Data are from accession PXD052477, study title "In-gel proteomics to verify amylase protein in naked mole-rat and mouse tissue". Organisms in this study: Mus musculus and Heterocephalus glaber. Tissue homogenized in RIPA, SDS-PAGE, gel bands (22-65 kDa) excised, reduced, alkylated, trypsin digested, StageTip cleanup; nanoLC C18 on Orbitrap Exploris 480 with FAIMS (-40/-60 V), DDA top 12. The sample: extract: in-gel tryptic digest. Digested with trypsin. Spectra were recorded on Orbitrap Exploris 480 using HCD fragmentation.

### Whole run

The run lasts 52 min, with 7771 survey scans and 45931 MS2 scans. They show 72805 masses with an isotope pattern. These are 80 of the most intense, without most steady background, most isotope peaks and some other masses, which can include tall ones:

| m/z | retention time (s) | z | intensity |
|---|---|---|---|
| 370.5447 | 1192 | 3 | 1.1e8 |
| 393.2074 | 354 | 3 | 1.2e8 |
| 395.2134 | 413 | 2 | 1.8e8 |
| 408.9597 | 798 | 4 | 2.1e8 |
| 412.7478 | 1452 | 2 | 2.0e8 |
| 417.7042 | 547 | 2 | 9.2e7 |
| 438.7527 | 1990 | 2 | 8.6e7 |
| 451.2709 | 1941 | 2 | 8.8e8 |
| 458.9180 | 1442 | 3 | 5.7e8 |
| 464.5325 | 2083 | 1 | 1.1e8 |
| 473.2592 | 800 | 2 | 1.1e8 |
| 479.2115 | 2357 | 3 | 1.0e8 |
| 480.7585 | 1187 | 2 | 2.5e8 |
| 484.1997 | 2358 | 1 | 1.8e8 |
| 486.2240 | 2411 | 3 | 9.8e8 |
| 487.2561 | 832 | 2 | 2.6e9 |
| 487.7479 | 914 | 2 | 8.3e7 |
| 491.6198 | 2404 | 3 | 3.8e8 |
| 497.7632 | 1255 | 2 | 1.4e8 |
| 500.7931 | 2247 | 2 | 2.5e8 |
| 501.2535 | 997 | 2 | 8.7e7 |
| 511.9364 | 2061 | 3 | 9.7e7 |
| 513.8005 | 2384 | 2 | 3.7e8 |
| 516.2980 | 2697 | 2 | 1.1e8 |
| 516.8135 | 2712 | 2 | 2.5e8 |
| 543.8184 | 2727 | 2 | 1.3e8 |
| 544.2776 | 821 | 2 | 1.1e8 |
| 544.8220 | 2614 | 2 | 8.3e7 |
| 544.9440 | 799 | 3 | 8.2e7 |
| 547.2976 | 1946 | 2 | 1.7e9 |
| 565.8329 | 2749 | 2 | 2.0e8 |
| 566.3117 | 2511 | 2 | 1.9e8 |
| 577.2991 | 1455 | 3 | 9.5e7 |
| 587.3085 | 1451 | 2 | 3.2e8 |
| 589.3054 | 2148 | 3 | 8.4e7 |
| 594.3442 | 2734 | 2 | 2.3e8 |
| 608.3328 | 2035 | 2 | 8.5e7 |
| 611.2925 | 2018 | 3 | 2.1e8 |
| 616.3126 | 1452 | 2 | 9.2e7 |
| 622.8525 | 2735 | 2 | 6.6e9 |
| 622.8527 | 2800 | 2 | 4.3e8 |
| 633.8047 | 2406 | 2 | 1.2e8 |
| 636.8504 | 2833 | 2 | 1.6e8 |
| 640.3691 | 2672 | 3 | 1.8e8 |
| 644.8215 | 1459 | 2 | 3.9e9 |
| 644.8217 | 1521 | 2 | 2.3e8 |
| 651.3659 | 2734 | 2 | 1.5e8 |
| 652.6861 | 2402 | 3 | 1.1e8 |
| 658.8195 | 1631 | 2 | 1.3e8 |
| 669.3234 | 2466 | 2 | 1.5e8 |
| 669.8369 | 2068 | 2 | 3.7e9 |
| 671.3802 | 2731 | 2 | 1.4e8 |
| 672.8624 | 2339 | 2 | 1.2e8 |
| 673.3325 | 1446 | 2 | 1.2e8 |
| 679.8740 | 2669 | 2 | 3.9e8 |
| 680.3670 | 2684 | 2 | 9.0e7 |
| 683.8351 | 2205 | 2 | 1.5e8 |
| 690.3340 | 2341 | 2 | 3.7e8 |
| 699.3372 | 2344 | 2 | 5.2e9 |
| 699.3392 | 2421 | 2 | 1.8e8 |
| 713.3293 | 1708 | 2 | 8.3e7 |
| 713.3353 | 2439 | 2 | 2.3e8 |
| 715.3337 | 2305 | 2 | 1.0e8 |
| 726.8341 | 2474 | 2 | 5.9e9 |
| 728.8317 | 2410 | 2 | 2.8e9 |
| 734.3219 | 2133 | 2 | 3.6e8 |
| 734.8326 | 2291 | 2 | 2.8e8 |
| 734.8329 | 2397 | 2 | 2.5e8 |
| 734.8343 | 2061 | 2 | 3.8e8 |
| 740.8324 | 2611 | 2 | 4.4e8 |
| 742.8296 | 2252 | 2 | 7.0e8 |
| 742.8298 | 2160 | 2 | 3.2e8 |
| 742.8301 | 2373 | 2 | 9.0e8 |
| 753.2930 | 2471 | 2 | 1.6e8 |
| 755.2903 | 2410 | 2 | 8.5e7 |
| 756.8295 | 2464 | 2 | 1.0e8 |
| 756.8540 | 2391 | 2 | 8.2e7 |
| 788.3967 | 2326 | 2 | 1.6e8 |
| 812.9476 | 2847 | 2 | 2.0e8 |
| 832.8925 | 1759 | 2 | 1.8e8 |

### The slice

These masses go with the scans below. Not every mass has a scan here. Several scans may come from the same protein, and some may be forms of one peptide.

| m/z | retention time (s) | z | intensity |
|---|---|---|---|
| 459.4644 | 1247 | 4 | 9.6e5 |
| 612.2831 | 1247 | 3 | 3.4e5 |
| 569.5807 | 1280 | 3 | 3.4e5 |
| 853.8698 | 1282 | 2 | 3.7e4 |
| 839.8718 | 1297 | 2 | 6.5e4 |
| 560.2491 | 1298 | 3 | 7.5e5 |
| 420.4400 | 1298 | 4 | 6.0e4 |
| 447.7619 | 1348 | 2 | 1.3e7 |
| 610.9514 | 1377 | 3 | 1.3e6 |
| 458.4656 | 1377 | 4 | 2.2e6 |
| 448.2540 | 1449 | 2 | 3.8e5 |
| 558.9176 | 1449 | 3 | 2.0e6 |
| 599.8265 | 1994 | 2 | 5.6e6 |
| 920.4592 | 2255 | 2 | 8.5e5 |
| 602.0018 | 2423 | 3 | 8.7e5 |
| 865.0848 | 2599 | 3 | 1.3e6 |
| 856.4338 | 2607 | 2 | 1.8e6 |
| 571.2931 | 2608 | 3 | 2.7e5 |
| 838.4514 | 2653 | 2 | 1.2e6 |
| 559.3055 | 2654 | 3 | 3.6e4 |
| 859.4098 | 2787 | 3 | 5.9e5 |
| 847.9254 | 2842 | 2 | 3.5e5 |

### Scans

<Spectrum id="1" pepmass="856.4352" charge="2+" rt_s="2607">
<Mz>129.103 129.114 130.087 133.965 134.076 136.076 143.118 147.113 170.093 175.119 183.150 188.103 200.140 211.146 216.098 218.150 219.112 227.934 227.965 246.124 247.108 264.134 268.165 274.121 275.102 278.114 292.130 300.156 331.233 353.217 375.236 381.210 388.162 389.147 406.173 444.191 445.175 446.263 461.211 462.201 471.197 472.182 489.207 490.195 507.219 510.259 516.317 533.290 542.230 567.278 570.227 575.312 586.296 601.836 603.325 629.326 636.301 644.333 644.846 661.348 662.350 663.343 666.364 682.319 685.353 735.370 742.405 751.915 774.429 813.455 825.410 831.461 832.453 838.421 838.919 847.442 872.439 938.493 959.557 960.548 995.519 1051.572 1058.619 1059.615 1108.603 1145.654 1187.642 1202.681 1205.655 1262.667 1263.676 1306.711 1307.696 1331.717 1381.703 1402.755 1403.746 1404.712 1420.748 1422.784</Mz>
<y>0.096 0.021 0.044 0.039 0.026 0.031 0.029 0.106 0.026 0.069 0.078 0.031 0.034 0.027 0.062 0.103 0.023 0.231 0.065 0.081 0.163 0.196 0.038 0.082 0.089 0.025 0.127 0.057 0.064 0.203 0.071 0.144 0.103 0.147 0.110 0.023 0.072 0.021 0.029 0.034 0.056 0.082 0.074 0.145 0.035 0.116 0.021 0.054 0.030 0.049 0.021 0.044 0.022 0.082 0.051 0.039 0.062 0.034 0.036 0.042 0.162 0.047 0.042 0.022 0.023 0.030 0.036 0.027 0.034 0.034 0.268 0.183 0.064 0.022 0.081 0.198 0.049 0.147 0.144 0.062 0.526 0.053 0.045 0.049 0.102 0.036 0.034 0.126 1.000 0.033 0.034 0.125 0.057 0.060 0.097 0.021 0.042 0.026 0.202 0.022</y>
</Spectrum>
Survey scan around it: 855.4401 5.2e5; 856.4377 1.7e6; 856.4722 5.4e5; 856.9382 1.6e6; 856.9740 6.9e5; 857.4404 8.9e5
Top hit: QYNTPIGLYSAESLR
Est. probability: 0.99
Protein: LIM domain-binding protein 3 (GW7_16417, G5APG1, Heterocephalus glaber)
Interpreted peaks:
immonium R	129.114
immonium Y	136.076
y1	175.119
internal PI-CO	183.150
internal NT-CO	188.103
internal PI	211.146
internal NT	216.098
a2	264.134
internal PIG	268.165
b2-H2O	274.121
b2-NH3	275.102
internal YN	278.114
b2	292.130
y3	375.236
b3-H2O	388.162
b3-NH3	389.147
b3	406.173
b4-H2O	489.207
b4-NH3	490.195
b4	507.219
y5	575.312
y11++	603.325
y6-H2O	644.333
y12-H2O++	644.846
y6	662.350
y7	825.410
y8	938.493
y9	995.519
y10	1108.603
y11-H2O	1187.642
y11	1205.655
y12	1306.711
y13	1420.748

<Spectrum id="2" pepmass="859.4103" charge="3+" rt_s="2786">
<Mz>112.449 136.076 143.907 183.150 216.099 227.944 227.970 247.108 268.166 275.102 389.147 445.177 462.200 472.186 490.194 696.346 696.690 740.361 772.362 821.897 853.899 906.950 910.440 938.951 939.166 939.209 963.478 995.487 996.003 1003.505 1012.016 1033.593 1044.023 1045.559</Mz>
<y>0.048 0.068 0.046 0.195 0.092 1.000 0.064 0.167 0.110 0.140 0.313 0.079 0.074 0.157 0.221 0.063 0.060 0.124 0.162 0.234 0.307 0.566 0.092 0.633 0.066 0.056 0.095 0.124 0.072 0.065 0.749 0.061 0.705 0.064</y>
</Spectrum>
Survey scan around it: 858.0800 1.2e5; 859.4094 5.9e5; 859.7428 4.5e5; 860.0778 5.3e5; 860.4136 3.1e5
Top hit: (pyro)-QYNTPIGLYSAESLREM(ox)AQSYR
Est. probability: 0.90
Protein: LIM domain-binding protein 3 (GW7_16417, G5APG1, Heterocephalus glaber)
Interpreted peaks:
immonium Y	136.076
internal NT	216.099
a2	247.108
internal PIG	268.166
b2	275.102
b3	389.147
a4	462.200
b4-H2O	472.186
b4	490.194
y13-CH4SO++	740.361
y13++	772.362
y14-CH4SO++	821.897
y14++	853.899
y16-CH4SO++	906.950
y15++	910.440
y16++	938.951
y17++	995.487
y18-CH4SO++	1012.016
y18++	1044.023

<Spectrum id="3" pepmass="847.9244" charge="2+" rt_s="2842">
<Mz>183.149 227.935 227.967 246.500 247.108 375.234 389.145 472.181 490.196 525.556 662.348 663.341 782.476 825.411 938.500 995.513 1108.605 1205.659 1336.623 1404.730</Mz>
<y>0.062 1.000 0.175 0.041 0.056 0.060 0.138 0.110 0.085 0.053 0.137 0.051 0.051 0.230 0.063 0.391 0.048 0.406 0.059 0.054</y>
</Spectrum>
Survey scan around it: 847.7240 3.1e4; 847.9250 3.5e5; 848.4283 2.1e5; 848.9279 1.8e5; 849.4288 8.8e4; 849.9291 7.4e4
Relative to scan 1, the neutral mass is about 17.02 Da lighter. Shared peaks include that scan's y3, y6, y7, y8, y9, y10 and y11. Moved by the same mass: that scan's b3 to 389.145, b4 to 490.196.
Top hit: (pyro)-QYNTPIGLYSAESLR
Est. probability: 0.99
Protein: LIM domain-binding protein 3 (GW7_16417, G5APG1, Heterocephalus glaber)
Interpreted peaks:
a2	247.108
y3	375.234
b3	389.145
b4-H2O	472.181
b4	490.196
y6	662.348
y7	825.411
y8	938.500
y9	995.513
y10	1108.605
y11	1205.659

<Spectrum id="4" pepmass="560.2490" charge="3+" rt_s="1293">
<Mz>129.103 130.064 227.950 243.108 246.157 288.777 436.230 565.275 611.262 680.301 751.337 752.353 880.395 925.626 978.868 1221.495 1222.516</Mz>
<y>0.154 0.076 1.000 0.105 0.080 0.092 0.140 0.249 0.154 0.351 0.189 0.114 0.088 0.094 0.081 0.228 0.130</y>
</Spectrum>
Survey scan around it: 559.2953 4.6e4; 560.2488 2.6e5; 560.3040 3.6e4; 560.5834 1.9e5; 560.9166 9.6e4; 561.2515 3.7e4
Top hit: NQSKPEDEADEW(kyn)AR
Est. probability: 0.90
Protein: LIM domain-binding protein 3 (GW7_16417, G5APG1, Heterocephalus glaber)
Interpreted peaks:
b2	243.108
y2	246.157
y3	436.230
y4	565.275
y10++	611.262
y5	680.301
y6	751.337
y7	880.395
y10	1221.495

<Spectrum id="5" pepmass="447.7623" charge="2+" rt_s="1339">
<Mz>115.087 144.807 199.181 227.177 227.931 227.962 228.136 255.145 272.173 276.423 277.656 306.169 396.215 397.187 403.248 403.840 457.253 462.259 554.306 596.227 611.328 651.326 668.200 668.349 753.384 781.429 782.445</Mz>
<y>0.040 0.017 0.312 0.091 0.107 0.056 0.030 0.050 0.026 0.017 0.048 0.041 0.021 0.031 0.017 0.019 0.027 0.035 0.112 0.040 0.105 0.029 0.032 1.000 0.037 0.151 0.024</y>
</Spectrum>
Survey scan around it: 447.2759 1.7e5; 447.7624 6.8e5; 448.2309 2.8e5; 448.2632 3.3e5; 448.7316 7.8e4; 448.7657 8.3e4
Top hit: LLGGPGQPR
Est. probability: 0.99
Protein: LIM domain-binding protein 3 (GW7_16417, G5APG1, Heterocephalus glaber)
Interpreted peaks:
a2	199.181
b2	227.177
internal LGG	228.136
y2-NH3	255.145
y2	272.173
y5++	277.656
y6++	306.169
y4	457.253
y5	554.306
y6	611.328
y7-NH3	651.326
y7	668.349
y8	781.429

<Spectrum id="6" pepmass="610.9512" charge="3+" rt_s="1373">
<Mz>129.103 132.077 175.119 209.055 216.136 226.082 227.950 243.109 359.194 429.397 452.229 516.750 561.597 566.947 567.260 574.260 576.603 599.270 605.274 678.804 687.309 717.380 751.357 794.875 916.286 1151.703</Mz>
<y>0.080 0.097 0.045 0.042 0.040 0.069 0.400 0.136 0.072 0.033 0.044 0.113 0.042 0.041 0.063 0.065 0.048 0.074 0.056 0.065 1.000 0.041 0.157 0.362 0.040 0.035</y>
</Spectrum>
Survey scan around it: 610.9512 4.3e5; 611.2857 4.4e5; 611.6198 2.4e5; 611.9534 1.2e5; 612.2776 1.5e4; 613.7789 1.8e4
Against scan 4, this peptide measures about 152.11 Da heavier. Shared peaks include scan 4's b2. Shifted by that mass, divided by the ion's charge: that scan's y4 to 717.380 (y5 here), y10++ to 687.309 (y11++ here).
Top hit: NQSKPEDEADEWARR
Est. probability: 0.99
Protein: LIM domain-binding protein 3 (GW7_16417, G5APG1, Heterocephalus glaber)
Interpreted peaks:
y1	175.119
internal SK	216.136
b2-NH3	226.082
b2	243.109
y5++	359.194
y7++	452.229
y8++	516.750
y9++	574.260
precursor-NH3+++	605.274
y11++	687.309
y5	717.380
y12++	751.357
y13++	794.875

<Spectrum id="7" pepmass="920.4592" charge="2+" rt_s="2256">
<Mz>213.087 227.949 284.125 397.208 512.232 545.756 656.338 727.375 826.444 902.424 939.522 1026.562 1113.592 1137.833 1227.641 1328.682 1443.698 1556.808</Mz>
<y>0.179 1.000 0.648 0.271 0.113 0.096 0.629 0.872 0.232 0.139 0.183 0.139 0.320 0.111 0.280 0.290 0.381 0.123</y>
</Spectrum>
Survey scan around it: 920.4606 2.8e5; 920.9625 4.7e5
Top hit: DPALDTNSSLVAPSPEAR
Est. probability: 0.99
Protein: LIM domain-binding protein 3 (GW7_16417, G5APG1, Heterocephalus glaber)
Interpreted peaks:
b2	213.087
b3	284.125
b4	397.208
b5	512.232
y6	656.338
y7	727.375
y8	826.444
y9	939.522
y10	1026.562
y11	1113.592
y12	1227.641
y13	1328.682
y14	1443.698
y15	1556.808

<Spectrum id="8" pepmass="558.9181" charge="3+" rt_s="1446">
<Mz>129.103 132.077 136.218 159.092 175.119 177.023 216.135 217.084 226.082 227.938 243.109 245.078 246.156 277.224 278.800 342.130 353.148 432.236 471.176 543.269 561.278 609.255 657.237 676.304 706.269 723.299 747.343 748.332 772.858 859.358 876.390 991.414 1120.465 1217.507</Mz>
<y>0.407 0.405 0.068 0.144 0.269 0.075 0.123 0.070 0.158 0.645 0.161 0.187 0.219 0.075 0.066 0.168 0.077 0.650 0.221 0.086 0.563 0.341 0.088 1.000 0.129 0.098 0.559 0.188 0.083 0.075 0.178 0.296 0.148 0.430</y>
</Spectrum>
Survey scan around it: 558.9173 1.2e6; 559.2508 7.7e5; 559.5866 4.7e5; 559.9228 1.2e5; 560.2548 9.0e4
Relative to scan 4, the neutral mass is about 3.99 Da lighter. Recurring here: scan 4's b2 and y2. Shifted by that mass: that scan's y3 to 432.236, y4 to 561.278, y5 to 676.304, y6 to 747.343, y7 to 876.390.
Top hit: NQSKPEDEADEWAR
Est. probability: 0.99
Protein: LIM domain-binding protein 3 (GW7_16417, G5APG1, Heterocephalus glaber)
Interpreted peaks:
immonium W	159.092
y1	175.119
internal SK	216.135
b2-NH3	226.082
b2	243.109
internal ED	245.078
y2	246.156
internal PED	342.130
y3	432.236
internal PEDE	471.176
y4-H2O	543.269
y4	561.278
y10++	609.255
internal PEDEAD	657.237
y5	676.304
y6	747.343
y7-NH3	859.358
y7	876.390
y8	991.414
y9	1120.465
y10	1217.507

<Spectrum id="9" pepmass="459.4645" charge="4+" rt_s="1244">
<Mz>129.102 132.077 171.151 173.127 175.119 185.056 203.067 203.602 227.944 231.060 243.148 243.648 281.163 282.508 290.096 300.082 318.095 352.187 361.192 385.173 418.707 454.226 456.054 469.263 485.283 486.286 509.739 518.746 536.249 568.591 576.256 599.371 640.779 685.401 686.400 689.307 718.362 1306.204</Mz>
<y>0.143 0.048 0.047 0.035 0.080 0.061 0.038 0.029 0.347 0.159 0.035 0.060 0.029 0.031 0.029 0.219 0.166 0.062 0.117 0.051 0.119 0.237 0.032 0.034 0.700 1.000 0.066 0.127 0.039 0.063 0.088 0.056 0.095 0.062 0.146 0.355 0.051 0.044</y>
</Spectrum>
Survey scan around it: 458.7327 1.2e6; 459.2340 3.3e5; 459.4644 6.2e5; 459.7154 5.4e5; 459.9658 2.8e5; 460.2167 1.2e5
Compared with scan 6, this peptide measures about 4.00 Da heavier. Shared peaks include scan 6's y1. Moved by the same mass, divided by the ion's charge: that scan's y5++ to 361.192, y7++ to 454.226, y8++ to 518.746, y9++ to 576.256, y11++ to 689.307.
Top hit: NQSKPEDEADEW(kyn)ARR
Est. probability: 0.85
Protein: LIM domain-binding protein 3 (GW7_16417, G5APG1, Heterocephalus glaber)
Interpreted peaks:
y1	175.119
y5-H2O++	352.187
y5++	361.192
y6++	418.707
y7++	454.226
y8-H2O++	509.739
y8++	518.746
y9++	576.256
y10++	640.779
y11++	689.307

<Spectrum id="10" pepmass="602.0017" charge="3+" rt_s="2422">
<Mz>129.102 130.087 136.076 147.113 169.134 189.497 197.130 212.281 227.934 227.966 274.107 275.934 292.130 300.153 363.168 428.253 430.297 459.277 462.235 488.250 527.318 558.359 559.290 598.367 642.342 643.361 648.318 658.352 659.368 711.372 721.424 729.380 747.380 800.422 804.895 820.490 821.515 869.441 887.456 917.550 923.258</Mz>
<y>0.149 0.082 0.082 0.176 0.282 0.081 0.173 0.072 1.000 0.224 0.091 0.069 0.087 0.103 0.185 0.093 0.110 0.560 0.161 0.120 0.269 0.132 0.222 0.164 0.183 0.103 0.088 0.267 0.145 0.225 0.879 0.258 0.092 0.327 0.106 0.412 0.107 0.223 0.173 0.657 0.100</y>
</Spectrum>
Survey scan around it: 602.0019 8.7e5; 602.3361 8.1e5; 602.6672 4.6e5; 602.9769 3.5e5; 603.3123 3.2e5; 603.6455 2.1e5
Top hit: KDLAVDSASPVYQAVIK
Est. probability: 0.99
Protein: LIM domain-binding protein 3 (GW7_16417, G5APG1, Heterocephalus glaber)
Interpreted peaks:
y1-H2O	129.102
y1-NH3	130.087
immonium Y	136.076
y1	147.113
internal PV-CO	169.134
internal PV	197.130
internal YQ	292.130
internal DLA	300.153
internal YQA	363.168
b4	428.253
y4	430.297
y8++	459.277
internal VYQA	462.235
internal PVYQ	488.250
b5	527.318
y5	558.359
internal PVYQA	559.290
b6	642.342
internal PVYQAV	658.352
b7-H2O	711.372
y6	721.424
b7	729.380
b8	800.422
y7	820.490
b9-H2O	869.441
b9	887.456
y8	917.550

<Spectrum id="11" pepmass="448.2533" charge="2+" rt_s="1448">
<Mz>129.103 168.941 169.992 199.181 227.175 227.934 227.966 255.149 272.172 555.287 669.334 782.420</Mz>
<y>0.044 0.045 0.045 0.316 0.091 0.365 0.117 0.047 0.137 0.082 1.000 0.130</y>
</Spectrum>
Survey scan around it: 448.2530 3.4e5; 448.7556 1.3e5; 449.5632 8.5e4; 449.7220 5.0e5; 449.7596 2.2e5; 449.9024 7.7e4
Relative to scan 5, the neutral mass is about 0.98 Da heavier. Shared peaks include scan 5's b2 and y2. Moved by the same mass: scan 5's y5 to 555.287, y7 to 669.334, y8 to 782.420.
Top hit: LLGGPGQ(deam)PR
Est. probability: 0.95
Protein: LIM domain-binding protein 3 (GW7_16417, G5APG1, Heterocephalus glaber)
Interpreted peaks:
a2	199.181
b2	227.175
y2-NH3	255.149
y2	272.172
y5	555.287
y7	669.334
y8	782.420

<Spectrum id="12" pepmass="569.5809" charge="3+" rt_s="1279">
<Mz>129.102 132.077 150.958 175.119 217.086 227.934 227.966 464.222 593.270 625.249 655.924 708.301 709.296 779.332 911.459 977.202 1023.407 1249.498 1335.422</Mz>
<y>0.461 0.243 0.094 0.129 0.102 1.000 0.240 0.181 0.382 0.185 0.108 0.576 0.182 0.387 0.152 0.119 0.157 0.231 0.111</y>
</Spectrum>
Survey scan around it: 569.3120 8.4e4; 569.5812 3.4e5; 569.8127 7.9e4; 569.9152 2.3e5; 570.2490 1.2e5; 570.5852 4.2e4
Compared with scan 8, the neutral mass is about 31.99 Da heavier. The peaks in common include scan 8's y1. Moved by the same mass: scan 8's y3 to 464.222, y4 to 593.270, y5 to 708.301, y6 to 779.332, y8 to 1023.407.
Top hit: NQSKPEDEADEW(diox)AR
Est. probability: 0.85
Protein: LIM domain-binding protein 3 (GW7_16417, G5APG1, Heterocephalus glaber)
Interpreted peaks:
y1	175.119
y3	464.222
y4	593.270
y10++	625.249
y5	708.301
y6	779.332
y8	1023.407
y10	1249.498

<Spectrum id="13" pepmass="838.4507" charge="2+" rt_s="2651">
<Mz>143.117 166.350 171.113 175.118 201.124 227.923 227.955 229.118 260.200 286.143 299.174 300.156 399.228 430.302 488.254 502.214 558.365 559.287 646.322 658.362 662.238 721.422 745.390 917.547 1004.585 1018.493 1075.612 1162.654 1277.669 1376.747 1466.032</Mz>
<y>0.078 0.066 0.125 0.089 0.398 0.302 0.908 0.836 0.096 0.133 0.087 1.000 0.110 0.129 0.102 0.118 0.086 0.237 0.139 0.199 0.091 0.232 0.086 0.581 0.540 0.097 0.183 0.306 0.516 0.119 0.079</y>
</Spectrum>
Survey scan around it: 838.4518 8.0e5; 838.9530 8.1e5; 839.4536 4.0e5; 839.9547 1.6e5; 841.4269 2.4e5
Against scan 10, the neutral mass is about 128.10 Da lighter. Shared peaks include scan 10's y4, y5, y6 and y8. Moved by the same mass: scan 10's b4 to 300.156 (b3 here), b5 to 399.228 (b4 here).
Top hit: DLAVDSASPVYQAVIK
Est. probability: 0.99
Protein: LIM domain-binding protein 3 (GW7_16417, G5APG1, Heterocephalus glaber)
Interpreted peaks:
internal AV-CO	143.117
internal AV	171.113
a2	201.124
b2	229.118
y2	260.200
internal AVD	286.143
internal QAV	299.174
b3	300.156
b4	399.228
y4	430.302
internal PVYQ	488.254
y5	558.365
internal PVYQA	559.287
internal PVYQAV	658.362
y6	721.422
y8	917.547
y9	1004.585
y10	1075.612
y11	1162.654
y12	1277.669
y13	1376.747

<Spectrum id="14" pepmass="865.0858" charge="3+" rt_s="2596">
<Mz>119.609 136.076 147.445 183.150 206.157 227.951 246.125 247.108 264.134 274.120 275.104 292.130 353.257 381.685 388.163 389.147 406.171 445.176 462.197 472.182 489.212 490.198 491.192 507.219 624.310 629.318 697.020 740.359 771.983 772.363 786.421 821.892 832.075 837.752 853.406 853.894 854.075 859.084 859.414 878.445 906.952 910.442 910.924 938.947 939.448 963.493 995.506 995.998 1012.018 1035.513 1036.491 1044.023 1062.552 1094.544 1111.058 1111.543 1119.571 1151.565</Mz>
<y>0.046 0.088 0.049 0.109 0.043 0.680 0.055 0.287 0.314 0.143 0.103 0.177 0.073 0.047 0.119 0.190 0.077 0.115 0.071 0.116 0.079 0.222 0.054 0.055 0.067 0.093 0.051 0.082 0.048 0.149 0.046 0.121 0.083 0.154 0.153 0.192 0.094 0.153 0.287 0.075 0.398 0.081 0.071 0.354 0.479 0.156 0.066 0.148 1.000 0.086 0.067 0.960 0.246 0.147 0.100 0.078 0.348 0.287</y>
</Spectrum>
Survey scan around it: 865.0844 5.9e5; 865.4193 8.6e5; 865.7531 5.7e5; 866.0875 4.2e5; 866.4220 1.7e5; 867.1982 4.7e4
Relative to scan 2, the neutral mass is about 17.03 Da heavier. Shared peaks include scan 2's y13++, y14++, y15++, y16++ and y18++. Moved by the same mass: that scan's b2 to 292.130, b3 to 406.171, b4 to 507.219.
Top hit: QYNTPIGLYSAESLREM(ox)AQSYR
Est. probability: 0.90
Protein: LIM domain-binding protein 3 (GW7_16417, G5APG1, Heterocephalus glaber)
Interpreted peaks:
immonium Y	136.076
a2	264.134
b2-H2O	274.120
b2-NH3	275.104
b2	292.130
b3-H2O	388.163
b3-NH3	389.147
b3	406.171
b4-H2O	489.212
b4-NH3	490.198
b4	507.219
y5	624.310
y13++	772.363
y14-CH4SO++	821.892
y14++	853.894
precursor-H2O+++	859.084
precursor-NH3+++	859.414
y16-CH4SO++	906.952
y15++	910.442
y16++	938.947
y16++ M+1	939.448
y18-CH4SO++	1012.018
y18-NH3++	1035.513
y18++	1044.023
y19++	1094.544
y20-CH4SO++	1119.571
y20++	1151.565

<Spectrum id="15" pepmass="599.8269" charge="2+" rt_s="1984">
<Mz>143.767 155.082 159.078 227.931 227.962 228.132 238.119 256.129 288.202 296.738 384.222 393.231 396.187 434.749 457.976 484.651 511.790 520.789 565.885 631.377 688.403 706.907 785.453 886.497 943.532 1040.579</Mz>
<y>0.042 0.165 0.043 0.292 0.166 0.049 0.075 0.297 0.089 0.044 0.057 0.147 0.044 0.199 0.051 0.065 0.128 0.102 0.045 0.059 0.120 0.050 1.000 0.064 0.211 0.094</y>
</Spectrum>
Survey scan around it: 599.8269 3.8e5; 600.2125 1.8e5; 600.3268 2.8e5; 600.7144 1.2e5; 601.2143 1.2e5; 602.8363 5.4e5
Top hit: ASPGTPGTLELR
Est. probability: 0.99
Protein: LIM domain-binding protein 3 (GW7_16417, G5APG1, Heterocephalus glaber)
Interpreted peaks:
internal PG	155.082
b2	159.078
a3	228.132
b3-H2O	238.119
b3	256.129
y2	288.202
y7-H2O++	384.222
y7++	393.231
b5-H2O	396.187
y8-H2O++	434.749
y10-H2O++	511.790
y10++	520.789
y5	631.377
y6	688.403
y7	785.453
y8	886.497
y9	943.532
y10	1040.579

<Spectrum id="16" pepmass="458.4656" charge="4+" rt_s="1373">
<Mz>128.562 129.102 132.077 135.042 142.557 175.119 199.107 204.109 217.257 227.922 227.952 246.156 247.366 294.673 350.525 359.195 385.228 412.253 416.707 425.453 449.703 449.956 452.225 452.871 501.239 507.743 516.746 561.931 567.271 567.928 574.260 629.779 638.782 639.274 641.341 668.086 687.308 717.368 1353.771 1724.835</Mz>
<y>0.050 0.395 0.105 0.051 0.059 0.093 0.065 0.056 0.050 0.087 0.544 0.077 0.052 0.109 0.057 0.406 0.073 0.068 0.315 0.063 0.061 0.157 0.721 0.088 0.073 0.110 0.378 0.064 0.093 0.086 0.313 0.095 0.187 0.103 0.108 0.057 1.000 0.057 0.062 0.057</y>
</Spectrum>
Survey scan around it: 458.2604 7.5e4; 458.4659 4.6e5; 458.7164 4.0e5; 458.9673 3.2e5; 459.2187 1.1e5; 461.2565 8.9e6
Same neutral mass as scan 6, at another charge and at about the same time. Shared peaks include that scan's y1, y5++, y7++, y8++, y9++ and y11++.
Top hit: NQSKPEDEADEWARR
Est. probability: 0.99
Protein: LIM domain-binding protein 3 (GW7_16417, G5APG1, Heterocephalus glaber)
Interpreted peaks:
y1	175.119
y4++	294.673
y5++	359.195
y3-NH3	385.228
y6++	416.707
y7++	452.225
y12+++	501.239
y8-H2O++	507.743
y8++	516.746
y9++	574.260
y10-H2O++	629.779
y10++	638.782
y11++	687.308

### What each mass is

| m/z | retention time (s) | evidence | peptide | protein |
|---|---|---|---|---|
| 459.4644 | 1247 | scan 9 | NQSKPEDEADEW(kyn)ARR | LIM domain-binding protein 3 (G5APG1) |
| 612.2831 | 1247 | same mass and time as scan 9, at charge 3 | NQSKPEDEADEW(kyn)ARR | LIM domain-binding protein 3 (G5APG1) |
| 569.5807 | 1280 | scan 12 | NQSKPEDEADEW(diox)AR | LIM domain-binding protein 3 (G5APG1) |
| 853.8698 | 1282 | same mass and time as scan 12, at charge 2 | NQSKPEDEADEW(diox)AR | LIM domain-binding protein 3 (G5APG1) |
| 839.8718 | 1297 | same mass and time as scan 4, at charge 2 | NQSKPEDEADEW(kyn)AR | LIM domain-binding protein 3 (G5APG1) |
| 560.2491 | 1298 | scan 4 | NQSKPEDEADEW(kyn)AR | LIM domain-binding protein 3 (G5APG1) |
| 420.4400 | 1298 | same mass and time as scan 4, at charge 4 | NQSKPEDEADEW(kyn)AR | LIM domain-binding protein 3 (G5APG1) |
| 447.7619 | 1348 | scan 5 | LLGGPGQPR | LIM domain-binding protein 3 (G5APG1) |
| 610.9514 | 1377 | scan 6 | NQSKPEDEADEWARR | LIM domain-binding protein 3 (G5APG1) |
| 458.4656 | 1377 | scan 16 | NQSKPEDEADEWARR | LIM domain-binding protein 3 (G5APG1) |
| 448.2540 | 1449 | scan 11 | LLGGPGQ(deam)PR | LIM domain-binding protein 3 (G5APG1) |
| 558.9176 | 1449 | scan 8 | NQSKPEDEADEWAR | LIM domain-binding protein 3 (G5APG1) |
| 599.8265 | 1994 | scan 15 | ASPGTPGTLELR | LIM domain-binding protein 3 (G5APG1) |
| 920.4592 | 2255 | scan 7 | DPALDTNSSLVAPSPEAR | LIM domain-binding protein 3 (G5APG1) |
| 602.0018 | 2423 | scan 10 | KDLAVDSASPVYQAVIK | LIM domain-binding protein 3 (G5APG1) |
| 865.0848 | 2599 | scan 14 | QYNTPIGLYSAESLREM(ox)AQSYR | LIM domain-binding protein 3 (G5APG1) |
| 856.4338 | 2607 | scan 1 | QYNTPIGLYSAESLR | LIM domain-binding protein 3 (G5APG1) |
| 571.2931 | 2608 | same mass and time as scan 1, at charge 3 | QYNTPIGLYSAESLR | LIM domain-binding protein 3 (G5APG1) |
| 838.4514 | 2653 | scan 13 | DLAVDSASPVYQAVIK | LIM domain-binding protein 3 (G5APG1) |
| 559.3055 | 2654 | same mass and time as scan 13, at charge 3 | DLAVDSASPVYQAVIK | LIM domain-binding protein 3 (G5APG1) |
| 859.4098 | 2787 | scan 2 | (pyro)-QYNTPIGLYSAESLREM(ox)AQSYR | LIM domain-binding protein 3 (G5APG1) |
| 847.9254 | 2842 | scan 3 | (pyro)-QYNTPIGLYSAESLR | LIM domain-binding protein 3 (G5APG1) |

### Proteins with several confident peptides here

- Scans 1, 2, 3, 4, 5, 6, 7, 8, 9, 10, 11, 12, 13, 14, 15 and 16: 9 peptides of LIM domain-binding protein 3 (GW7_16417, G5APG1, Heterocephalus glaber). These scans cover residues 108-137, 183-213 and 301-332 of its 696 residues.